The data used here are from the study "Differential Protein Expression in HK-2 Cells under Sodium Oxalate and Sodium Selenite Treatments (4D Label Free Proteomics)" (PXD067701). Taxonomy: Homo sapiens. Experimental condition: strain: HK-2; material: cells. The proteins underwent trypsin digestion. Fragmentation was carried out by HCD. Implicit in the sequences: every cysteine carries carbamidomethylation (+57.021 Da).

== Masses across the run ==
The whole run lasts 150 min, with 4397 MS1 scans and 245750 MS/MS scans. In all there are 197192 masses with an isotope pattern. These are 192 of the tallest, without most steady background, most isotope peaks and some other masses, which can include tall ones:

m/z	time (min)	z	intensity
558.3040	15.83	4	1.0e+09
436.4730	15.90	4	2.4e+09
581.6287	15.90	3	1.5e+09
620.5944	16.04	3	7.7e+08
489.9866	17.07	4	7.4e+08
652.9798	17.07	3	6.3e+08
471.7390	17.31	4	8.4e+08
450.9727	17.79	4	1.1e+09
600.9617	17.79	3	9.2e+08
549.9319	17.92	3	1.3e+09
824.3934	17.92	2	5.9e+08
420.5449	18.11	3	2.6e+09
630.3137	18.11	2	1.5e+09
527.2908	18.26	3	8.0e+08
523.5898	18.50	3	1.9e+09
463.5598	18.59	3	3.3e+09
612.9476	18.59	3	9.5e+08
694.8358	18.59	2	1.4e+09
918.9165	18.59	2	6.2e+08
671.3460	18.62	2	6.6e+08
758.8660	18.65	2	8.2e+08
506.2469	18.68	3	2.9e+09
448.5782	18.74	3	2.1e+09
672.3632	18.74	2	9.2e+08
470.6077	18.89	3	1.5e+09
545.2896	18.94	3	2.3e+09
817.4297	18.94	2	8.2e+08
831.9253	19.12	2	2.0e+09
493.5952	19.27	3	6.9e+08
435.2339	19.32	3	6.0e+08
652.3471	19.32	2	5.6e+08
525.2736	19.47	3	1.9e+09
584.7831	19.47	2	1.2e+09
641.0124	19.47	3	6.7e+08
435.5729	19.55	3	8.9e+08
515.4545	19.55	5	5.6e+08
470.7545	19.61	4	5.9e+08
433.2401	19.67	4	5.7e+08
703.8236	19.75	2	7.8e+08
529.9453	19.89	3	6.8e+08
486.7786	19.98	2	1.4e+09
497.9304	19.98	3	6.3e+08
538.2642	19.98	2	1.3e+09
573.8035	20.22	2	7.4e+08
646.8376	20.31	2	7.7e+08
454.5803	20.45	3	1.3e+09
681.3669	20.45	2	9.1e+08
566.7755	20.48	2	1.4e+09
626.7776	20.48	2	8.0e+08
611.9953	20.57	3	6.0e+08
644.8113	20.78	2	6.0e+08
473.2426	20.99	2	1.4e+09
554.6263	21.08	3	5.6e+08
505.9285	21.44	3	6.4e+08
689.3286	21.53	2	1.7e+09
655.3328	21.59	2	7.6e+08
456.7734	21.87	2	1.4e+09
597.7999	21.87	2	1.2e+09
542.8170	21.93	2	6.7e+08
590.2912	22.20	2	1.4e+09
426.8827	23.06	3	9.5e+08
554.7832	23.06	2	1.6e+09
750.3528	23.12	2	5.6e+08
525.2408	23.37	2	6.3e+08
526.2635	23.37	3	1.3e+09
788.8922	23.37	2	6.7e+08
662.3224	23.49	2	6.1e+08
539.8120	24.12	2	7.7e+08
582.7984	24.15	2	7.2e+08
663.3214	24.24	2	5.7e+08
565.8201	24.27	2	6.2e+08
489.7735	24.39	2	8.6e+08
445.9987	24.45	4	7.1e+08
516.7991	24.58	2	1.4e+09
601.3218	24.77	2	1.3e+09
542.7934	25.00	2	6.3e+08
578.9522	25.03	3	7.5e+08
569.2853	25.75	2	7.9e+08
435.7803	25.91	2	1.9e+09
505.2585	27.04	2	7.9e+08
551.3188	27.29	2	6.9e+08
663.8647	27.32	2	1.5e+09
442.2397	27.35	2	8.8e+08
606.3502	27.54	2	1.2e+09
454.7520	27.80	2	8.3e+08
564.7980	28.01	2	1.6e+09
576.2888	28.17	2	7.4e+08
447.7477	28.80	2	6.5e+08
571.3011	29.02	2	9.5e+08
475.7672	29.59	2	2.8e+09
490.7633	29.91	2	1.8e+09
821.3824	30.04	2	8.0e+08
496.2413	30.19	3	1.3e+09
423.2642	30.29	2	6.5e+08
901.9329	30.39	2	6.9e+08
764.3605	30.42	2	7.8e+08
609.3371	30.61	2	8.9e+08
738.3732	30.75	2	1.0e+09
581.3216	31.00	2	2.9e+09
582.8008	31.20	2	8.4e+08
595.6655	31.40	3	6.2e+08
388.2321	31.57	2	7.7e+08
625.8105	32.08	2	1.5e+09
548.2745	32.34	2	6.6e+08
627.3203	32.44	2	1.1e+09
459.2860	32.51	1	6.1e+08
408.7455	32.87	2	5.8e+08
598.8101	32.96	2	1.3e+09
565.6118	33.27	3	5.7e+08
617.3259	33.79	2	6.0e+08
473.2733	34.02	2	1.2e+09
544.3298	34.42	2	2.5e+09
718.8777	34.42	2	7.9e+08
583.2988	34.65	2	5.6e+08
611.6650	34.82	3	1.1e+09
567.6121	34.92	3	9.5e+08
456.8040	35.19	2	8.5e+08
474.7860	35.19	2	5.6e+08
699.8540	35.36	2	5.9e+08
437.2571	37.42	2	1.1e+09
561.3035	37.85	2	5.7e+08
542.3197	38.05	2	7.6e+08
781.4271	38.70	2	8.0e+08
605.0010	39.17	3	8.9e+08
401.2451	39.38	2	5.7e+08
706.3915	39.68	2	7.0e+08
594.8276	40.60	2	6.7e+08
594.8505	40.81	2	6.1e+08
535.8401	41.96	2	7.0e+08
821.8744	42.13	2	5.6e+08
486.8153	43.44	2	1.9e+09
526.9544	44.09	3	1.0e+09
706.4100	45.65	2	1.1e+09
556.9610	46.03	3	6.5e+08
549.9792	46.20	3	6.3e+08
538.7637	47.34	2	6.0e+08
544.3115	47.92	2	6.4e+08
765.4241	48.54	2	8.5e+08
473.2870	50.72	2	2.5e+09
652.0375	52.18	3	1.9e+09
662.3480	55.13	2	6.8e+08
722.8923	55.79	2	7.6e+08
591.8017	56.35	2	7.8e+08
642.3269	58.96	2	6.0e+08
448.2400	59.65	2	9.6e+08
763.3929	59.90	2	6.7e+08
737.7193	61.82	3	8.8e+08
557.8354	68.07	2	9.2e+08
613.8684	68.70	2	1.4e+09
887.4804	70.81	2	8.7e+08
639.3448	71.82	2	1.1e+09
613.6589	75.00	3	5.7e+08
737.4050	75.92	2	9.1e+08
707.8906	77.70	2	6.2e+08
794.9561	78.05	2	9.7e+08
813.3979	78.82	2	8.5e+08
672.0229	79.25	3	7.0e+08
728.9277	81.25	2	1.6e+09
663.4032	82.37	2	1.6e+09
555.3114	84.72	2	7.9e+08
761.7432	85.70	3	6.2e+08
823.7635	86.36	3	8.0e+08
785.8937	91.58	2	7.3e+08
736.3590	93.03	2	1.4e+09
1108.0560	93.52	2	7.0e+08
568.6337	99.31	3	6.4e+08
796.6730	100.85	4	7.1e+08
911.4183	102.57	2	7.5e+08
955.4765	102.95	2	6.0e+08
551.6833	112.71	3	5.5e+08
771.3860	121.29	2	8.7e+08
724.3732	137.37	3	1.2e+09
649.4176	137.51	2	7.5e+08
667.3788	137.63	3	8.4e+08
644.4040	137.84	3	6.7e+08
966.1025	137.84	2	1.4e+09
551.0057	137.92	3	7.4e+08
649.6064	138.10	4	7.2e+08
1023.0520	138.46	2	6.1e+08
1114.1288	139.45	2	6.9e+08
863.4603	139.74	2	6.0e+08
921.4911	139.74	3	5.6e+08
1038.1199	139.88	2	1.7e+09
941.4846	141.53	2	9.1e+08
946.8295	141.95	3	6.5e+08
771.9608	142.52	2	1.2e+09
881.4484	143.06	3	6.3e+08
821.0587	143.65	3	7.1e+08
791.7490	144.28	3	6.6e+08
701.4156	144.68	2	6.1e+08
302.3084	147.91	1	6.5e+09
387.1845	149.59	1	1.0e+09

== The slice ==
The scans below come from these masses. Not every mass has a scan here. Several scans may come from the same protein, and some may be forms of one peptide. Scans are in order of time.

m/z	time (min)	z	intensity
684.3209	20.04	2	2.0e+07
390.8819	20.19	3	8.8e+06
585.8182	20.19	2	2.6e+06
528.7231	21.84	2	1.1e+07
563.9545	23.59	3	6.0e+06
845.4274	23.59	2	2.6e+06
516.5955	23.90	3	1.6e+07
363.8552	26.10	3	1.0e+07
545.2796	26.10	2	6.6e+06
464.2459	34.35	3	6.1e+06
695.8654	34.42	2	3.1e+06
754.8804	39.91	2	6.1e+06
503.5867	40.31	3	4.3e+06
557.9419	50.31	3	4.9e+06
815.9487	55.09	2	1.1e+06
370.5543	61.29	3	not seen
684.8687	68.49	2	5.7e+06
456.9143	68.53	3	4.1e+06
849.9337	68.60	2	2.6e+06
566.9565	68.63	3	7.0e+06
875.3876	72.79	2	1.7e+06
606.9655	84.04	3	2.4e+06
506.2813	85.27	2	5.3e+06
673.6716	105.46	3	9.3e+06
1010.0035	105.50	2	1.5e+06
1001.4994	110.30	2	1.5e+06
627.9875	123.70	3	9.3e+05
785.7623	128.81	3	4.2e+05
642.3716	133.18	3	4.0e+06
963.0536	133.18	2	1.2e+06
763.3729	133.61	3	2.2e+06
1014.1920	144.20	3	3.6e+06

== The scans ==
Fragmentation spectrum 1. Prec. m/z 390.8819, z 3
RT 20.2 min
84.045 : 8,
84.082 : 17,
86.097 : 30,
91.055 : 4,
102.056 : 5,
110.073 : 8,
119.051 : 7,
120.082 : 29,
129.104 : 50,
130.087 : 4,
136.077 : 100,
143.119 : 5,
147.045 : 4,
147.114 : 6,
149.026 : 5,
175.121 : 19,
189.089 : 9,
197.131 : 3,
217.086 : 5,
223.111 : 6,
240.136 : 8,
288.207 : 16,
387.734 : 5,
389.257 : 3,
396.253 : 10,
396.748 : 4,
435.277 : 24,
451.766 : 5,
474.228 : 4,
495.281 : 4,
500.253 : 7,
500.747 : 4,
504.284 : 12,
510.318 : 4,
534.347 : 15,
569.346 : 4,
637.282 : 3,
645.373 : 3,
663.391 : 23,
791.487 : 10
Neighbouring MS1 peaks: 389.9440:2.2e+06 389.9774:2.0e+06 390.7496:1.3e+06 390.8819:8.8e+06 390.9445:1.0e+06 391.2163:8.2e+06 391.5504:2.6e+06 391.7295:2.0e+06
Fragment annotation: E-H2O immonium 84.045, K-NH3 immonium 84.082, L/I immonium 86.097, E immonium 102.056, F immonium 120.082, Y immonium 136.077, y(1) 175.121, int SE-CO 189.089, int SE 217.086, a(2) 223.111, y(2) 288.207, y(6)-NH3 2+ 387.734, y(3) 435.277, y(7)-H2O 2+ 451.766, int SEKE 474.228, y(8)-H2O 2+ 495.281, y(8) 2+ 504.284, y(4) 534.347, y(5)-H2O 645.373, y(5) 663.391, y(6) 791.487
Plausible peptides:
- YSEKEVFIR (prob. 0.99)
Protein: Heat shock protein 75 kDa, mitochondrial (TRAP1, Q12931)

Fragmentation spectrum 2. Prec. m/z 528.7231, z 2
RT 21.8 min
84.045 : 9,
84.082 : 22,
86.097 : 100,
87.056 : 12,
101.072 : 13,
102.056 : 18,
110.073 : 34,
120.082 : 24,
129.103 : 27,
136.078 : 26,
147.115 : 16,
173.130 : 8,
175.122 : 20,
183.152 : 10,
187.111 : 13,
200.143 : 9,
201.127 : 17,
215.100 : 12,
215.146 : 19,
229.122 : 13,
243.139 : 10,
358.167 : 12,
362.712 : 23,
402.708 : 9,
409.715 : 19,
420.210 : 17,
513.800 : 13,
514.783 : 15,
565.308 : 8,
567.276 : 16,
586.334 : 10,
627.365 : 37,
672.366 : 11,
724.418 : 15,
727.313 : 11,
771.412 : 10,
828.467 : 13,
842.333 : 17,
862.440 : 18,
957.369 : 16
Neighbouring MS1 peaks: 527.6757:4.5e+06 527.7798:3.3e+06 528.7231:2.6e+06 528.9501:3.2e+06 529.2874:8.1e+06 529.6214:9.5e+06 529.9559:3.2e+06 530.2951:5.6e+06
Fragment annotation: F immonium 120.082, y(1) 175.122, a(2) 187.111, y(4) 420.210, y(5) 567.276, y(6) 727.313, y(7) 842.333, y(8) 957.369
Plausible peptides:
- VDDCFGMGR (prob. 0.99)
Protein: Prolyl 4-hydroxylase subunit alpha-2 (P4HA2, O15460)

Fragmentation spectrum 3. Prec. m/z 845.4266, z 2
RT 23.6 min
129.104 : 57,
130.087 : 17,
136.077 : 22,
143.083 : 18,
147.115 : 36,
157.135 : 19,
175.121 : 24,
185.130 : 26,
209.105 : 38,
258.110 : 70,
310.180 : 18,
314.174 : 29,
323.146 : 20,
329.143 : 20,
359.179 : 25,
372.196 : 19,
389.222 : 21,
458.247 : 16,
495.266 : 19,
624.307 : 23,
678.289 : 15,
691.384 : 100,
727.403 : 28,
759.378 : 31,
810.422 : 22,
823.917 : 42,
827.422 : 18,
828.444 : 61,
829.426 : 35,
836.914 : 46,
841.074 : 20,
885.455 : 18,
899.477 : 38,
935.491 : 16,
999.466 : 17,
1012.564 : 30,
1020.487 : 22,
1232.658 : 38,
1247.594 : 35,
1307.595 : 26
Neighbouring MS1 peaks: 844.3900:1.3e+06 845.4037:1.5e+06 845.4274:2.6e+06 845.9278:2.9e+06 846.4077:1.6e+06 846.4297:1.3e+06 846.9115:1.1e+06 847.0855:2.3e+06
Fragment annotation: y(1)-H2O 129.104, y(1)-NH3 130.087, Y immonium 136.077, b(2) 143.083, y(1) 147.115, int LA-CO 157.135, int LA 185.130, int AH 209.105, b(3) 258.110, y(2) 310.180, b(4) 329.143, y(4) 495.266, b(7) 678.289, y(6) 691.384, y(7) 828.444, prec-NH3 2+ 836.914, y(8) 899.477, b(10) 999.466, y(9) 1012.564, y(11) 1232.658
Plausible peptides:
- AADAEGYLAHPVNAYK (prob. 0.99)
Protein: Prolyl 4-hydroxylase subunit alpha-2 (P4HA2, O15460)

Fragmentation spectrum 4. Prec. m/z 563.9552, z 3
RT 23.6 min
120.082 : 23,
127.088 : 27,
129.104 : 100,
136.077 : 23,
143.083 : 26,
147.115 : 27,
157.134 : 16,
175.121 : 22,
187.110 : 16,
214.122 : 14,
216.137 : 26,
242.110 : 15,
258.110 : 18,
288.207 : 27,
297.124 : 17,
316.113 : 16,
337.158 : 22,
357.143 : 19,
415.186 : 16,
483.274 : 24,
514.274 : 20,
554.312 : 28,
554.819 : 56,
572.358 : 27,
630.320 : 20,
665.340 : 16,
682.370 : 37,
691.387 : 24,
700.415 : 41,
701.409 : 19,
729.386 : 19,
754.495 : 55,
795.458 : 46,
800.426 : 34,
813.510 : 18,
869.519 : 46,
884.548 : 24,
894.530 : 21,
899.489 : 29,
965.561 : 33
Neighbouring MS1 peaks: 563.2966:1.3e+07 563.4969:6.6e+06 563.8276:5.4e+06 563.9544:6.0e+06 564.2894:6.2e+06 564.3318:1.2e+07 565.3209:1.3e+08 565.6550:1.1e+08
The same neutral mass as scan 3, in a different charge state and at about the same time. Shared peaks include scan 3's b(2), b(3), y(1), y(6) and y(8).
Fragment annotation: y(1)-H2O 129.104, Y immonium 136.077, b(2) 143.083, y(1) 147.115, b(3) 258.110, y(6) 691.387, y(8) 899.489
Plausible peptides:
- AADAEGYLAHPVNAYK (prob. 0.75)
Protein: Prolyl 4-hydroxylase subunit alpha-2 (P4HA2, O15460), if the peptide is right

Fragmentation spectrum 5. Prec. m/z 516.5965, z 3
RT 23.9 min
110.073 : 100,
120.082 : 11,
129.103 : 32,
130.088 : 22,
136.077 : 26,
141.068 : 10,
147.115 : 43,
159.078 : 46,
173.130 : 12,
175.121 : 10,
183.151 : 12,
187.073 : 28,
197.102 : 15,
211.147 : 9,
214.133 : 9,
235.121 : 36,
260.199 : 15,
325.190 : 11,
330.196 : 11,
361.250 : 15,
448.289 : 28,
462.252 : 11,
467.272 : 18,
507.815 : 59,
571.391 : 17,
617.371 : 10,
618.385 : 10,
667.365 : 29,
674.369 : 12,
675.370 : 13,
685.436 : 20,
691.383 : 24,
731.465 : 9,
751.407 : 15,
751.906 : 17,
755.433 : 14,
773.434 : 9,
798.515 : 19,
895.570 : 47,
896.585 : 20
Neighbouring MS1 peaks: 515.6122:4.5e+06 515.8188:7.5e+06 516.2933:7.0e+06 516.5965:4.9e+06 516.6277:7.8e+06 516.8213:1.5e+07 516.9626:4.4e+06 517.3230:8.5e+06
Fragment annotation: H immonium 110.073, y(1)-H2O 129.103, y(1)-NH3 130.088, Y immonium 136.077, y(1) 147.115, a(2) 159.078, b(2) 187.073, y(6) 691.383
Plausible peptides:
- DAEGYLAHPVNAYK (prob. 0.45)
Protein: Prolyl 4-hydroxylase subunit alpha-2 (P4HA2, O15460), if the peptide is right

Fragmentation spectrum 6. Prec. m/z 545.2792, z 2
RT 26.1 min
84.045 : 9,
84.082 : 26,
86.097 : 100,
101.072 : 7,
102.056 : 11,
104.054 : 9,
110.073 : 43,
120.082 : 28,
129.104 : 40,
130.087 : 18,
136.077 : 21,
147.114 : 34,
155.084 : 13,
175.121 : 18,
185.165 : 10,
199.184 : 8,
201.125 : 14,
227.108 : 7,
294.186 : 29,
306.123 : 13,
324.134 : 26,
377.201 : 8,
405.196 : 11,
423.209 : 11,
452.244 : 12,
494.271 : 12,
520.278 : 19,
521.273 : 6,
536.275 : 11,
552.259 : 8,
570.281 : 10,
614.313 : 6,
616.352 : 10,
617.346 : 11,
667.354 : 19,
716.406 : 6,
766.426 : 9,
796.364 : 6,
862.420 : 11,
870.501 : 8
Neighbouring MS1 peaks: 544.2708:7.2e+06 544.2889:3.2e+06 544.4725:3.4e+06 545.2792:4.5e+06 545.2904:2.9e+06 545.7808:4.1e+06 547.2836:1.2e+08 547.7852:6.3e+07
Fragment annotation: E-H2O immonium 84.045, K-NH3 immonium 84.082, a(1) 102.056, H immonium 110.073, F immonium 120.082, y(1)-H2O 129.104, y(1)-NH3 130.087, y(1) 147.114, y(2) 294.186, b(3)-H2O 306.123, b(3) 324.134, b(4)-H2O 405.196, b(4) 423.209, y(7) 2+ 452.244, y(4) 520.278, prec-H2O 2+ 536.275, b(5)-H2O 552.259, b(5) 570.281, y(5) 667.354, y(6) 766.426, b(7) 796.364
Plausible peptides:
- EGHVFPEFK (prob. 0.99)
Protein: Hepatocyte growth factor-regulated tyrosine kinase substrate (HGS, O14964)

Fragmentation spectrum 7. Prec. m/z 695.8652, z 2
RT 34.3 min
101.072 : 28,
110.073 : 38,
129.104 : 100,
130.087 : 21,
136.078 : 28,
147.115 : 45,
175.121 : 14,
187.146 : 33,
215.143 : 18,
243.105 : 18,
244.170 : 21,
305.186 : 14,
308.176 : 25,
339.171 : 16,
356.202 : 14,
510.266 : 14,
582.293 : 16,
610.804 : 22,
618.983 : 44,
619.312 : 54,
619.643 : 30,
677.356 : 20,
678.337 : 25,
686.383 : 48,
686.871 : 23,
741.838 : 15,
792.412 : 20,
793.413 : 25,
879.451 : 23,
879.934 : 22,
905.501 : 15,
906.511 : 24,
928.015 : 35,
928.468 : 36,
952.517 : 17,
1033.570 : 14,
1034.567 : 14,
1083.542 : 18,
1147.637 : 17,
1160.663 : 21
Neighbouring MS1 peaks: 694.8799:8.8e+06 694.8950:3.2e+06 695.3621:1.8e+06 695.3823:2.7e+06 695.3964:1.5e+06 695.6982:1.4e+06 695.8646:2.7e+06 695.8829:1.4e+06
Fragment annotation: H immonium 110.073, y(1)-H2O 129.104, y(1)-NH3 130.087, Y immonium 136.078, y(1) 147.115, b(3) 308.176, y(4) 510.266, y(10) 2+ 610.804, prec-H2O 2+ 686.871, y(8) 952.517, y(9) 1083.542
Plausible peptides:
- IGHMTDLIYAEK (prob. 0.90)
Protein: Prolyl 4-hydroxylase subunit alpha-2 (P4HA2, O15460)

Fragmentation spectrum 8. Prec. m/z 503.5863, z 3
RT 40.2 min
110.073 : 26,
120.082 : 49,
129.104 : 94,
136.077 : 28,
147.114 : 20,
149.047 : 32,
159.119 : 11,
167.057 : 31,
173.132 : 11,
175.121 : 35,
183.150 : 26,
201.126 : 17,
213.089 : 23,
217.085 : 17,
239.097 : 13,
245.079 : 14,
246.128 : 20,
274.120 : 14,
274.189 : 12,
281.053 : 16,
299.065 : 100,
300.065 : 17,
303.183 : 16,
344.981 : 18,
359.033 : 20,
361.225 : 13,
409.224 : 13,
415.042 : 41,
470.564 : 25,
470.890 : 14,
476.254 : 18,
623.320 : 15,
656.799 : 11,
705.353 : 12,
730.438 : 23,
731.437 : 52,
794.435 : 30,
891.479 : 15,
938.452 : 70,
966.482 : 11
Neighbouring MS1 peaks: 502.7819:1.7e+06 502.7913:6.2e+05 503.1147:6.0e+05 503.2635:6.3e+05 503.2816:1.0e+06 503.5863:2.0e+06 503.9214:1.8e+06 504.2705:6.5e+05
Fragment annotation: F immonium 120.082, y(1) 175.121, y(3) 361.225, y(12) 3+ 470.564, y(4) 476.254, y(5) 623.320, y(11) 2+ 656.799, y(12) 2+ 705.353, y(8) 938.452
Plausible peptides:
- VPDMKPSMFDVSR (prob. 0.99)
Protein: Heat shock protein 75 kDa, mitochondrial (TRAP1, Q12931)

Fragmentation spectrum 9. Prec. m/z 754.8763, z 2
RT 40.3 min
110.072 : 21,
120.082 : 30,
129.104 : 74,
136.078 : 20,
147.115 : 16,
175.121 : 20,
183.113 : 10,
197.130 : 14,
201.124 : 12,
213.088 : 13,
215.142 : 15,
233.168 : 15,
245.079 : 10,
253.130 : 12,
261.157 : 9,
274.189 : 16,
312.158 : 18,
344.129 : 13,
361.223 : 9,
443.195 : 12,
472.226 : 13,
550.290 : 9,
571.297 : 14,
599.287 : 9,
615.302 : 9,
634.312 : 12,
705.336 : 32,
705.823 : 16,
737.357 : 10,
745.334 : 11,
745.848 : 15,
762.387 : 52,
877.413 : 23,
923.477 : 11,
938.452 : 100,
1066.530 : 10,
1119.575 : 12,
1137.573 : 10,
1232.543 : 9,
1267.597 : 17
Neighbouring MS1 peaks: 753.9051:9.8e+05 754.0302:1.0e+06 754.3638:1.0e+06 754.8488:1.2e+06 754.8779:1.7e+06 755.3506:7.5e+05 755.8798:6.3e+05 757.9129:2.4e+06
Same neutral mass as scan 8, at another charge and at about the same time. Recurring here: scan 8's y(1), y(3), y(8) and y(12) 2+.
Fragment annotation: F immonium 120.082, y(1) 175.121, b(2) 197.130, b(3) 312.158, int PDM 344.129, y(3) 361.223, b(4) 443.195, int PDMK 472.226, b(5) 571.297, b(11)-H2O 2+ 615.302, y(12) 2+ 705.336, y(8) 938.452, y(9) 1066.530
Plausible peptides:
- VPDMKPSMFDVSR (prob. 0.99)
Protein: Heat shock protein 75 kDa, mitochondrial (TRAP1, Q12931)

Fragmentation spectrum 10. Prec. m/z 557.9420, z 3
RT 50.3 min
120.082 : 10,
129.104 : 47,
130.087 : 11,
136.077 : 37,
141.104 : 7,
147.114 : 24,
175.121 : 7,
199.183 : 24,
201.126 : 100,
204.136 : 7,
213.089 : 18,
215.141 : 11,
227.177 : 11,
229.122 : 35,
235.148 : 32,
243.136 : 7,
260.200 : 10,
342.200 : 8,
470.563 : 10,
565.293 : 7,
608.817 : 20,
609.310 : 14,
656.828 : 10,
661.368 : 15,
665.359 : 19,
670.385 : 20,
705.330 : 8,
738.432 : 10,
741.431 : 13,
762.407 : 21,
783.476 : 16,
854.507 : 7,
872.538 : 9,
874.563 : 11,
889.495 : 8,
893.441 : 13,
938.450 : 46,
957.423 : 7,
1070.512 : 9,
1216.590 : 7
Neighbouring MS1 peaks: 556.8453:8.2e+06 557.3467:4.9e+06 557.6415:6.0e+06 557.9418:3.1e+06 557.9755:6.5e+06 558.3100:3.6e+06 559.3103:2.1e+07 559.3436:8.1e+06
Fragment annotation: F immonium 120.082, Y immonium 136.077, y(1) 175.121, a(2) 235.148, y(12) 2+ 705.330, y(8) 938.450
Plausible peptides:
- YVPDMKPSMFDVSR (prob. 0.45)
Protein: Heat shock protein 75 kDa, mitochondrial (TRAP1, Q12931), if the peptide is right

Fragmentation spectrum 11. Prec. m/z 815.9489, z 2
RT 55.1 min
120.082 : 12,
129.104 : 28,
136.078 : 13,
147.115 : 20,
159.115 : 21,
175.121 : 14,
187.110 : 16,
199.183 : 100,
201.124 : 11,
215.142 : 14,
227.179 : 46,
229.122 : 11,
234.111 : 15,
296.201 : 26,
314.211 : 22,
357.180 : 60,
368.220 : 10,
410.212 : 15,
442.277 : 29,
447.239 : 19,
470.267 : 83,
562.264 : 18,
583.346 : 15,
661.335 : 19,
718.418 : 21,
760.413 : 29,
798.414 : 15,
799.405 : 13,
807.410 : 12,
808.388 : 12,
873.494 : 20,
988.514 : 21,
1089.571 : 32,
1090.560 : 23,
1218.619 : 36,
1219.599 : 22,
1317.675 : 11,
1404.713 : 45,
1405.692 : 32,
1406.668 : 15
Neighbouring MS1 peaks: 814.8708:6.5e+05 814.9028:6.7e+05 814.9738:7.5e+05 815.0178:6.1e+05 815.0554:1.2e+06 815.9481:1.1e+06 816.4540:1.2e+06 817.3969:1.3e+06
Fragment annotation: y(1)-H2O 129.104, Y immonium 136.078, y(1) 147.115, int SV-CO 159.115, int SV 187.110, a(2) 199.183, int IS 201.124, b(2) 227.179, int VE 229.122, b(3)-H2O 296.201, b(3) 314.211, y(3) 447.239, y(4) 562.264, y(5) 661.335, y(6) 760.413, y(7) 873.494, y(8) 988.514, y(9) 1089.571, y(10) 1218.619, y(11) 1317.675, y(12) 1404.713
Plausible peptides:
- LISVETDIVVDHYK (prob. 0.99)
Protein: Heat shock protein 75 kDa, mitochondrial (TRAP1, Q12931)

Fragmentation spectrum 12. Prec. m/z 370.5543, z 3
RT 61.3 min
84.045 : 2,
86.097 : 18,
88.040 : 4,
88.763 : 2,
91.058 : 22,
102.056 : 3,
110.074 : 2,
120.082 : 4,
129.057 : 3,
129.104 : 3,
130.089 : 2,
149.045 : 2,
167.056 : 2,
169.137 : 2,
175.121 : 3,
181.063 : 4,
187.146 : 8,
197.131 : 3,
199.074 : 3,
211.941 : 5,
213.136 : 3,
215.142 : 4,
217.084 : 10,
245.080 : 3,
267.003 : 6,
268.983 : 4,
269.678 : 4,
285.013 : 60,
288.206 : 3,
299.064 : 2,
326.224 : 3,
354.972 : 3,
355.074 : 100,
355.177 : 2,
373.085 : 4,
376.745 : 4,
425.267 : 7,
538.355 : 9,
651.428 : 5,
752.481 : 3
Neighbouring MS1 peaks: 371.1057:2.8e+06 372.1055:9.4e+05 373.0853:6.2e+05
Fragment annotation: E-H2O immonium 84.045, L/I immonium 86.097, a(1) 88.040, E immonium 102.056, H immonium 110.074, y(1) 175.121, y(3) 2+ 213.136, a(2) 217.084, b(2) 245.080, y(4) 2+ 269.678, y(2) 288.206, y(5) 2+ 326.224, y(6) 2+ 376.745, y(3) 425.267, y(4) 538.355, y(5) 651.428, y(6) 752.481
Plausible peptides:
- DELTLLHLR (prob. 0.99)
Protein: Heat shock protein 75 kDa, mitochondrial (TRAP1, Q12931)

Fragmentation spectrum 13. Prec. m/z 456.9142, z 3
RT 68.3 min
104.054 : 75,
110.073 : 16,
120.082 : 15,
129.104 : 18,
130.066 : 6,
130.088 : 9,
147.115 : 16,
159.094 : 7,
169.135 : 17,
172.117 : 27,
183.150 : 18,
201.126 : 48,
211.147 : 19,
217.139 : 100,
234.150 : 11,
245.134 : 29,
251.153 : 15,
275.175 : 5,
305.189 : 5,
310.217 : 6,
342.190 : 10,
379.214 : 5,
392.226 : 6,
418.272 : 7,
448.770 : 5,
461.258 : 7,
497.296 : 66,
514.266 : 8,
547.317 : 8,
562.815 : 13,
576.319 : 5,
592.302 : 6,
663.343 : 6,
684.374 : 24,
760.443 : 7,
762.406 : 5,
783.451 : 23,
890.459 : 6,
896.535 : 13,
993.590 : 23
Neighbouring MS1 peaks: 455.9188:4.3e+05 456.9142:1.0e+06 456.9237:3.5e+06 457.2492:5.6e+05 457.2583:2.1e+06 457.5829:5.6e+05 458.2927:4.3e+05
Fragment annotation: M immonium 104.054, H immonium 110.073, y(1)-H2O 129.104, y(1)-NH3 130.088, y(1) 147.115, W immonium 159.094, a(2) 201.126, y(2) 275.175, int LHQ 379.214, y(3) 461.258, y(8) 2+ 514.266, y(4) 592.302, y(5) 663.343, y(6) 762.406, y(7) 890.459
Plausible peptides:
- DILHQVAMWQK (prob. 0.98)
Protein: Large ribosomal subunit protein uL4m (MRPL4, Q9BYD3)

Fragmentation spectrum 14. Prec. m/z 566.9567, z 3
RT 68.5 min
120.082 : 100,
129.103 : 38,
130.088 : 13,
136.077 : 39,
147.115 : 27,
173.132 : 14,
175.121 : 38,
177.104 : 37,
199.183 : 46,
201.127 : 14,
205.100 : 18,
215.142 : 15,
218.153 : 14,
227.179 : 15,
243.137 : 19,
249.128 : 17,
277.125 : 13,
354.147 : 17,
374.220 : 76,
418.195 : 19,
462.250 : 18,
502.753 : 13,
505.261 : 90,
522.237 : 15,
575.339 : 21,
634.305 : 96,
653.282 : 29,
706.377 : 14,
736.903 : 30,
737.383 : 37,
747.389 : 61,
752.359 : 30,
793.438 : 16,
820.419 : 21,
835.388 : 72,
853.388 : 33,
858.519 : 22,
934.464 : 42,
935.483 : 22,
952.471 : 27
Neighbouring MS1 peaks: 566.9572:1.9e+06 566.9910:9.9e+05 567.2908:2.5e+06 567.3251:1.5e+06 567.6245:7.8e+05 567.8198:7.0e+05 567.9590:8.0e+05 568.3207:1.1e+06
Fragment annotation: int VT-CO 173.132, y(1) 175.121, int VT 201.127, int LE-CO 215.142, int LE 243.137, b(3) 354.147, y(4) 374.220, b(8)-H2O 2+ 418.195, y(5) 505.261, b(5) 522.237, y(6) 634.305, b(6) 653.282, y(7) 747.389, b(7) 752.359, b(8)-H2O 835.388, b(8) 853.388, b(9)-H2O 934.464, b(9) 952.471
Plausible peptides:
- DTHPAMVTVLEMGAAR (prob. 0.99)
Protein: Heat shock protein 75 kDa, mitochondrial (TRAP1, Q12931)

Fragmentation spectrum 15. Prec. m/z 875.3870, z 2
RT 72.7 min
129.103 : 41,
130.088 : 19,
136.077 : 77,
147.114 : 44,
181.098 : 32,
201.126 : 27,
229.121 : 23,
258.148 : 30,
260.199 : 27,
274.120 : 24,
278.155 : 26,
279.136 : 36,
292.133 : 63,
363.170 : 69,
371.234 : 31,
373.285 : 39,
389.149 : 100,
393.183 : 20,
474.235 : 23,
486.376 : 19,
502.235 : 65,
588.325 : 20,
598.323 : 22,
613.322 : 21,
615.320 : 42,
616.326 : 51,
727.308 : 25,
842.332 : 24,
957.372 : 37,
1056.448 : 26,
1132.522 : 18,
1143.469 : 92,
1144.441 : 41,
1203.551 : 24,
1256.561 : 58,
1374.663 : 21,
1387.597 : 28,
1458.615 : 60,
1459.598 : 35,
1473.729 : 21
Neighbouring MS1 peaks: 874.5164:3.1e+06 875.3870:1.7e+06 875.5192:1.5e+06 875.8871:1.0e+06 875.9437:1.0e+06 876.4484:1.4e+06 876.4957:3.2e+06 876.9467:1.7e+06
Relative to scan 2, the neutral mass is about 693.33 Da heavier. Recurring here: that scan's y(6), y(7) and y(8).
Fragment annotation: Y immonium 136.077, b(2)-H2O 274.120, b(2) 292.133, b(3) 363.170, y(6) 727.308, y(7) 842.332, y(8) 957.372, y(9) 1056.448, y(10) 1143.469, y(11) 1256.561, y(12) 1387.597, y(13) 1458.615
Plausible peptides:
- YQAMLSVDDCFGMGR (prob. 0.99)
Protein: Prolyl 4-hydroxylase subunit alpha-2 (P4HA2, O15460)

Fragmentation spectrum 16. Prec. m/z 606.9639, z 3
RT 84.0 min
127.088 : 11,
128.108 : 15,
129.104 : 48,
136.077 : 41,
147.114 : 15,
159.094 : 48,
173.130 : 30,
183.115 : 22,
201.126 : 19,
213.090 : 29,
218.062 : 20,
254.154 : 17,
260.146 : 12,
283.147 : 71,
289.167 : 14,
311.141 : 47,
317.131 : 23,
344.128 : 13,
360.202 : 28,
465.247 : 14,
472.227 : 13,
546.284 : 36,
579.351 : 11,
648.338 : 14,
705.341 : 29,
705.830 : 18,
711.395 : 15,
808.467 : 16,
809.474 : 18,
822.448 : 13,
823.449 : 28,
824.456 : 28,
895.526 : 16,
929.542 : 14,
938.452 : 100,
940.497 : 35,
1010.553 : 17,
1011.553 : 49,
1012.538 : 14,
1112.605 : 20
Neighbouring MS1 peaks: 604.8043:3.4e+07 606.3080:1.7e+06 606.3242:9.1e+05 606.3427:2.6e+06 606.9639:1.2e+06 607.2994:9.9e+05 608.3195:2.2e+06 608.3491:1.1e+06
Fragment annotation: Y immonium 136.077, a(2) 283.147, b(2) 311.141, int PDM 344.128, y(12) 2+ 705.341, y(8) 938.452
Plausible peptides:
- FYVPDMKPSMFDVSR (prob. 0.30)
Protein: Heat shock protein 75 kDa, mitochondrial (TRAP1, Q12931), if the peptide is right

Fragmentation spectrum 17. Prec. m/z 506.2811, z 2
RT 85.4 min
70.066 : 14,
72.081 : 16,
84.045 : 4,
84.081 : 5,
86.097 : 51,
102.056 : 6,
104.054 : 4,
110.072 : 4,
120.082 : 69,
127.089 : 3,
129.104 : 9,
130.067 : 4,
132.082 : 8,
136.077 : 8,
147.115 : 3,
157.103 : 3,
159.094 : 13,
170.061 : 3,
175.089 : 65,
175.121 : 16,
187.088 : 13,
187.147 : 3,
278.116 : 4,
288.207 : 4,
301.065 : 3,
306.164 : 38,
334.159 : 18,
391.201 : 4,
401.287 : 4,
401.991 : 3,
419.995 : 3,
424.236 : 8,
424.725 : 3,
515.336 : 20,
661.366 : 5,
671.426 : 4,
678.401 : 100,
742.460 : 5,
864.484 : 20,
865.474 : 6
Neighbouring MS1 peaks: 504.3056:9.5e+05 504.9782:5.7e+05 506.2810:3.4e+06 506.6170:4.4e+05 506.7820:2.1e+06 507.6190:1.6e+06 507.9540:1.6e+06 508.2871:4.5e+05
Fragment annotation: L/I immonium 86.097, F immonium 120.082, Y immonium 136.077, W immonium 159.094, y(1) 175.121, int YN 278.116, y(2) 288.207, a(2) 306.164, b(2) 334.159, int YNL 391.201, y(6)-NH3 2+ 424.236, y(4) 515.336, y(5) 678.401, y(6) 864.484
Plausible peptides:
- FWYNLLR (prob. 0.99)
Protein: Prolyl 4-hydroxylase subunit alpha-2 (P4HA2, O15460)

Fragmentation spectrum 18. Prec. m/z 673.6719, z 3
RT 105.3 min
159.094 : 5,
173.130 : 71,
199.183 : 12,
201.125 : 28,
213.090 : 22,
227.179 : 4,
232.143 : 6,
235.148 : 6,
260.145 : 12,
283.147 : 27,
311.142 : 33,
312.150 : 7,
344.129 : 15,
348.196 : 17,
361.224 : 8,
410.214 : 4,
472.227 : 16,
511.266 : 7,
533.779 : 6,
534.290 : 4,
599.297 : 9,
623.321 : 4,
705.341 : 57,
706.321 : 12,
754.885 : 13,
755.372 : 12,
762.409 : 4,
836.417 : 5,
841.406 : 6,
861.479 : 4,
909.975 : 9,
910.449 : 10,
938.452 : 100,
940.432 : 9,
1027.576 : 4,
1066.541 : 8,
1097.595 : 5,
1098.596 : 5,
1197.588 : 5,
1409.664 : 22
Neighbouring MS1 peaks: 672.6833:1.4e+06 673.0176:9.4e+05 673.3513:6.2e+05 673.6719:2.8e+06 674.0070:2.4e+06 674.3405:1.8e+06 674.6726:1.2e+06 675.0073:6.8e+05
Relative to scan 9, the neutral mass is about 510.26 Da heavier. Shared peaks include scan 9's y(3), y(8), y(9) and y(12) 2+.
Fragment annotation: a(2) 173.130, b(2) 201.125, int PD 213.090, int MK 260.145, int FY-CO 283.147, int FY 311.142, int PDM 344.129, b(3) 348.196, y(3) 361.224, int FYV 410.214, int PDMK 472.227, b(4) 511.266, y(9) 2+ 533.779, y(10) 2+ 599.297, y(5) 623.321, y(12) 2+ 705.341, y(14) 2+ 836.417, y(7) 841.406, y(8) 938.452, y(9) 1066.541, y(10) 1197.588, y(12) 1409.664
Plausible peptides:
- SIFYVPDMKPSMFDVSR (prob. 0.99)
Protein: Heat shock protein 75 kDa, mitochondrial (TRAP1, Q12931)

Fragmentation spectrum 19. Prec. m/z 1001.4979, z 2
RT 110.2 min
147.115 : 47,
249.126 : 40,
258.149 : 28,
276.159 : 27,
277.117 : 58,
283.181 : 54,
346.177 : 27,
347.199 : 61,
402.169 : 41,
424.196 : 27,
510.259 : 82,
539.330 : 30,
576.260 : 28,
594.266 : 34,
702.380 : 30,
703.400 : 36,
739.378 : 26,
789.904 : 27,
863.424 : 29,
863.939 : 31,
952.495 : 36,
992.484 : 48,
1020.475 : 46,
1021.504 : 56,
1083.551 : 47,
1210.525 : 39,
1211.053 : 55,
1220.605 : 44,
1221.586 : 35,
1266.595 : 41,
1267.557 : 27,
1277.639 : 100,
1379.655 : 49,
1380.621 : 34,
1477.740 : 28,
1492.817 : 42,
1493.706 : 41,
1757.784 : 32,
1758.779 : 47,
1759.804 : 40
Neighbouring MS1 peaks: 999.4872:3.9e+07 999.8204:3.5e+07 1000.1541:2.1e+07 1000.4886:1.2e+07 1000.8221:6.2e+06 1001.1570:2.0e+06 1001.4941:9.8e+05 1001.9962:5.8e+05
Relative to scan 7, this peptide measures about 611.27 Da heavier. Shared peaks include that scan's y(1), y(4) and y(9).
Fragment annotation: y(1) 147.115, a(2) 249.126, y(2)-H2O 258.149, y(2) 276.159, b(2) 277.117, y(3) 347.199, b(3) 424.196, y(4) 510.259, b(10) 2+ 576.260, b(5)-H2O 594.266, y(13) 2+ 739.378, y(14) 2+ 789.904, y(15) 2+ 863.424, y(8) 952.495, prec-H2O 2+ 992.484, y(9) 1083.551, y(10) 1220.605, y(11) 1277.639, b(12) 1379.655, y(13) 1477.740
Plausible peptides:
- EFFTSIGHMTDLIYAEK (prob. 0.99)
Protein: Prolyl 4-hydroxylase subunit alpha-2 (P4HA2, O15460)

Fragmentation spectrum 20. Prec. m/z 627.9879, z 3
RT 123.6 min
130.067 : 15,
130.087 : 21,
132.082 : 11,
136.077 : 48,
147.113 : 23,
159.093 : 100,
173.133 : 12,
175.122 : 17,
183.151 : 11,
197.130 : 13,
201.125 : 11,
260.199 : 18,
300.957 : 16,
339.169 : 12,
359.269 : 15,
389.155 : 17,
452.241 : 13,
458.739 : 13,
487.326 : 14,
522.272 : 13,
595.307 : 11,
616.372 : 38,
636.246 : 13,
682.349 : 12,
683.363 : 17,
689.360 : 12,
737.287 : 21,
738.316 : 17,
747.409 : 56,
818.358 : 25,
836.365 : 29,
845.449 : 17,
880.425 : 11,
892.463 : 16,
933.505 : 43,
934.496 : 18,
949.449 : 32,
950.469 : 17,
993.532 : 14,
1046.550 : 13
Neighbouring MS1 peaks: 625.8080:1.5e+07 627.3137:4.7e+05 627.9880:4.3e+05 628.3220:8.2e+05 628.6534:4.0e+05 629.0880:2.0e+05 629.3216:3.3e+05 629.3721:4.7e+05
Fragment annotation: y(1)-NH3 130.087, Y immonium 136.077, y(1) 147.113, W immonium 159.093, int TV 201.125, y(2) 260.199, y(3) 359.269, int MEQ 389.155, y(7)-NH3 2+ 458.739, y(4) 487.326, y(5) 616.372, b(5) 636.246, y(11)-H2O 2+ 683.363, b(6) 737.287, y(6) 747.409, b(7)-H2O 818.358, b(7) 836.365, y(7) 933.505, b(8) 949.449
Plausible peptides:
- GDYYHTVLWMEQVLK (prob. 0.99)
Protein: Prolyl 4-hydroxylase subunit alpha-2 (P4HA2, O15460)

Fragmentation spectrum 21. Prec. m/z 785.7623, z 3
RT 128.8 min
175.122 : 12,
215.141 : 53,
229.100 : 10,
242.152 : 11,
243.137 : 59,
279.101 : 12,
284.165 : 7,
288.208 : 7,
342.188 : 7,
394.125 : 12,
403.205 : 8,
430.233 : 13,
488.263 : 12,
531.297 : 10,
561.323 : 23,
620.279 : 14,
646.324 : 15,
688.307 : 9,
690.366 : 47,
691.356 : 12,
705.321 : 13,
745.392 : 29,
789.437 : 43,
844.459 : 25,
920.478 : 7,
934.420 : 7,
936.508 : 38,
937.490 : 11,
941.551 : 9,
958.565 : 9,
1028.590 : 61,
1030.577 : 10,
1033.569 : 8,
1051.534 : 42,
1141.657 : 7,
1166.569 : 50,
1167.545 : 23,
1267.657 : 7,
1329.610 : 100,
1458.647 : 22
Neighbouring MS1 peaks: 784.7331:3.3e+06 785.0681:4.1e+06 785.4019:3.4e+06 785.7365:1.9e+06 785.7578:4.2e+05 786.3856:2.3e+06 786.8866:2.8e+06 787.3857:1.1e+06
Fragment annotation: b(7) 2+ 403.205, b(9) 2+ 488.263, y(5) 561.323, y(15) 2+ 844.459, y(8) 920.478, y(9) 1033.569, y(11) 1267.657
Plausible peptides:
- VNDKNPHVALYALEVMESVVK (prob. 0.90)
Protein: Hepatocyte growth factor-regulated tyrosine kinase substrate (HGS, O14964)

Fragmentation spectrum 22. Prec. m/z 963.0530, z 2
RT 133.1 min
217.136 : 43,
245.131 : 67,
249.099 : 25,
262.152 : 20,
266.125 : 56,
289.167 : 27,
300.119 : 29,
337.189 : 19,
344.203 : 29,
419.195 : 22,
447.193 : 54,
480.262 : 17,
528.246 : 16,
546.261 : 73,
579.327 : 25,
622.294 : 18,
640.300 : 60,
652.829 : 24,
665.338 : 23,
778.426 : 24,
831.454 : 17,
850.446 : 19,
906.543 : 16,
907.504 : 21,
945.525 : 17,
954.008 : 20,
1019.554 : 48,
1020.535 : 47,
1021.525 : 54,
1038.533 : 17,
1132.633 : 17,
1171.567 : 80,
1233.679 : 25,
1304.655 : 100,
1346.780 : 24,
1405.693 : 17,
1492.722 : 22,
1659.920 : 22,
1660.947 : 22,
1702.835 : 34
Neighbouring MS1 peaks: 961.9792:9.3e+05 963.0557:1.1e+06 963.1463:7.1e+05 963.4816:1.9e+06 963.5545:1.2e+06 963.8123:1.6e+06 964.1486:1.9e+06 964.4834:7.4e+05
Fragment annotation: b(2)-NH3 249.099, b(2) 266.125, b(4) 480.262, b(5) 579.327, b(8) 906.543, y(9) 1019.554, y(10) 1132.633, y(11) 1233.679, y(12) 1346.780
Plausible peptides:
- HQTLVLTLPTVAFLEDK (prob. 0.90)
Protein: Large ribosomal subunit protein uL4m (MRPL4, Q9BYD3)
Another precursor seems to contribute: SDPFVPPAASSEPLSTPWNELNYVGGR (3+, m/z 963.15): b(3) 300.119, b(4) 447.193, b(5) 546.261, y(6) 665.338, y(7) 778.426, y(12) 1405.693, y(13) 1492.722

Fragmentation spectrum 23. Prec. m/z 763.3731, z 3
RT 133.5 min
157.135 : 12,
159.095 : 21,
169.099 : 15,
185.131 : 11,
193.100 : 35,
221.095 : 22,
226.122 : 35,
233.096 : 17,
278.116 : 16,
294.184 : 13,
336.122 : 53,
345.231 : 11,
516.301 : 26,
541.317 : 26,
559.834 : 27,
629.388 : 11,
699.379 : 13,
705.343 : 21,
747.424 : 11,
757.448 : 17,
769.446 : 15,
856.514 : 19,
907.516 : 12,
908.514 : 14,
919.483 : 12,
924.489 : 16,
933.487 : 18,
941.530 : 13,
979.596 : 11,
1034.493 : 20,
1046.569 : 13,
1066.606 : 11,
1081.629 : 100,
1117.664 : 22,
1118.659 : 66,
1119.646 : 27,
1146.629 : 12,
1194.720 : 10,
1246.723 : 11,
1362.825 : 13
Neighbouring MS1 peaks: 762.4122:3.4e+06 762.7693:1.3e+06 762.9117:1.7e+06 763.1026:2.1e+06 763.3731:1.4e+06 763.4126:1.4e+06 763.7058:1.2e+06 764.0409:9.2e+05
Fragment annotation: b(2) 278.116, y(7) 933.487, y(8) 1046.569
Plausible peptides:
- YNEGDYYHTVLWMEQVLK (prob. 0.60)
Protein: Prolyl 4-hydroxylase subunit alpha-2 (P4HA2, O15460), if the peptide is right

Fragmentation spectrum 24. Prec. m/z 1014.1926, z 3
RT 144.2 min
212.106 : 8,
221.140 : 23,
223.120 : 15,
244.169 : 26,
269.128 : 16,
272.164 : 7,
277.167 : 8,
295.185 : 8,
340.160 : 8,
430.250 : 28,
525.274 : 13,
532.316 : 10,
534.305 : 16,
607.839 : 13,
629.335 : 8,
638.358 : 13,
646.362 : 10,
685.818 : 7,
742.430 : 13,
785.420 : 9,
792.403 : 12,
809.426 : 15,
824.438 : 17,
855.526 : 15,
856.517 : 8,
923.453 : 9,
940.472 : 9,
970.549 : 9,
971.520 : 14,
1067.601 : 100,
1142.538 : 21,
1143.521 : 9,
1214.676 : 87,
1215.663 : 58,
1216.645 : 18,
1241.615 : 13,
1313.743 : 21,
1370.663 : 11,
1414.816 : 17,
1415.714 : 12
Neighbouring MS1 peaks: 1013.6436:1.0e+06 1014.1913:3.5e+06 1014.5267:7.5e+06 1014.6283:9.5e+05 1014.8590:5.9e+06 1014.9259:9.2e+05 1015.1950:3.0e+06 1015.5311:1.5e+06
Fragment annotation: y(2) 244.169, b(3) 272.164, y(3) 430.250, int PDLGAA 525.274, b(5) 532.316, y(10) 2+ 534.305, y(11) 2+ 607.839, b(6)-NH3 629.335, b(6) 646.362, y(7) 742.430, b(7)-NH3 792.403, b(7) 809.426, y(8) 855.526, b(8)-NH3 923.453, b(8) 940.472, y(9) 970.549, y(10) 1067.601, b(10) 1142.538, y(11) 1214.676, y(12) 1313.743
Plausible peptides:
- VATFLNYMSDVEAGGATVFPDLGAAIWPK (prob. 0.90)
Protein: Prolyl 4-hydroxylase subunit alpha-2 (P4HA2, O15460)

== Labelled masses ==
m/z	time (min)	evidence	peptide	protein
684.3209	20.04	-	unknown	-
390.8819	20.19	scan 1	YSEKEVFIR	TRAP1
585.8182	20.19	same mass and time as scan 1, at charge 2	YSEKEVFIR	TRAP1
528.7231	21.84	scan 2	VDDCFGMGR	P4HA2
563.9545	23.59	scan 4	AADAEGYLAHPVNAYK (uncertain)	P4HA2, if the peptide is right
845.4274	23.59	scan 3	AADAEGYLAHPVNAYK	P4HA2
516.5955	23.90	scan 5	DAEGYLAHPVNAYK (only a guess)	P4HA2, if the peptide is right
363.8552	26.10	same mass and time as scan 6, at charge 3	EGHVFPEFK	HGS
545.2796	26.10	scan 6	EGHVFPEFK	HGS
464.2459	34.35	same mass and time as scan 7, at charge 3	IGHMTDLIYAEK	P4HA2
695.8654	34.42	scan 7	IGHMTDLIYAEK	P4HA2
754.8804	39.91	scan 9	VPDMKPSMFDVSR	TRAP1
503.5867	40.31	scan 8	VPDMKPSMFDVSR	TRAP1
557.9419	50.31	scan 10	YVPDMKPSMFDVSR (only a guess)	TRAP1, if the peptide is right
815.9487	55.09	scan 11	LISVETDIVVDHYK	TRAP1
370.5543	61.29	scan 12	DELTLLHLR	TRAP1
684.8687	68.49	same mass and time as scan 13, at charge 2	DILHQVAMWQK	MRPL4
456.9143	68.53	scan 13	DILHQVAMWQK	MRPL4
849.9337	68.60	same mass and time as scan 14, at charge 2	DTHPAMVTVLEMGAAR	TRAP1
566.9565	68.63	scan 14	DTHPAMVTVLEMGAAR	TRAP1
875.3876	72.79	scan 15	YQAMLSVDDCFGMGR	P4HA2
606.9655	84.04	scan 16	FYVPDMKPSMFDVSR (only a guess)	TRAP1, if the peptide is right
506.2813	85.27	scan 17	FWYNLLR	P4HA2
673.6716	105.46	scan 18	SIFYVPDMKPSMFDVSR	TRAP1
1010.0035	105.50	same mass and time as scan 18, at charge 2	SIFYVPDMKPSMFDVSR	TRAP1
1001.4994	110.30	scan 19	EFFTSIGHMTDLIYAEK	P4HA2
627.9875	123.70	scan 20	GDYYHTVLWMEQVLK	P4HA2
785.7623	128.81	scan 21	VNDKNPHVALYALEVMESVVK	HGS
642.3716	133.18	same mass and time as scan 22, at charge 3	HQTLVLTLPTVAFLEDK	MRPL4
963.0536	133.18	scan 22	HQTLVLTLPTVAFLEDK	MRPL4
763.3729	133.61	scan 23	YNEGDYYHTVLWMEQVLK (uncertain)	P4HA2, if the peptide is right
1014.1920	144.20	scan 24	VATFLNYMSDVEAGGATVFPDLGAAIWPK	P4HA2

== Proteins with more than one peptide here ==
- Scans 1, 8, 9, 11, 12, 14 and 18: 6 peptides of Heat shock protein 75 kDa, mitochondrial (TRAP1, Q12931). These scans cover residues 106-114, 341-357, 532-540, 547-560 and 604-619 of its 704 residues. Scans 10 and 16 may belong here too.
- Scans 2, 3, 7, 15, 17, 19, 20 and 24: 8 peptides of Prolyl 4-hydroxylase subunit alpha-2 (P4HA2, O15460). These scans cover residues 22-38, 73-88, 160-174, 180-194, 451-479 and 485-491 of its 535 residues. Scans 4, 5 and 23 may belong here too.
- Scans 6 and 21: 2 peptides of Hepatocyte growth factor-regulated tyrosine kinase substrate (HGS, O14964). These scans cover residues 53-73 and 138-146 of its 777 residues.
- Scans 13 and 22: 2 peptides of Large ribosomal subunit protein uL4m (MRPL4, Q9BYD3). These scans cover residues 94-104 and 256-272 of its 311 residues.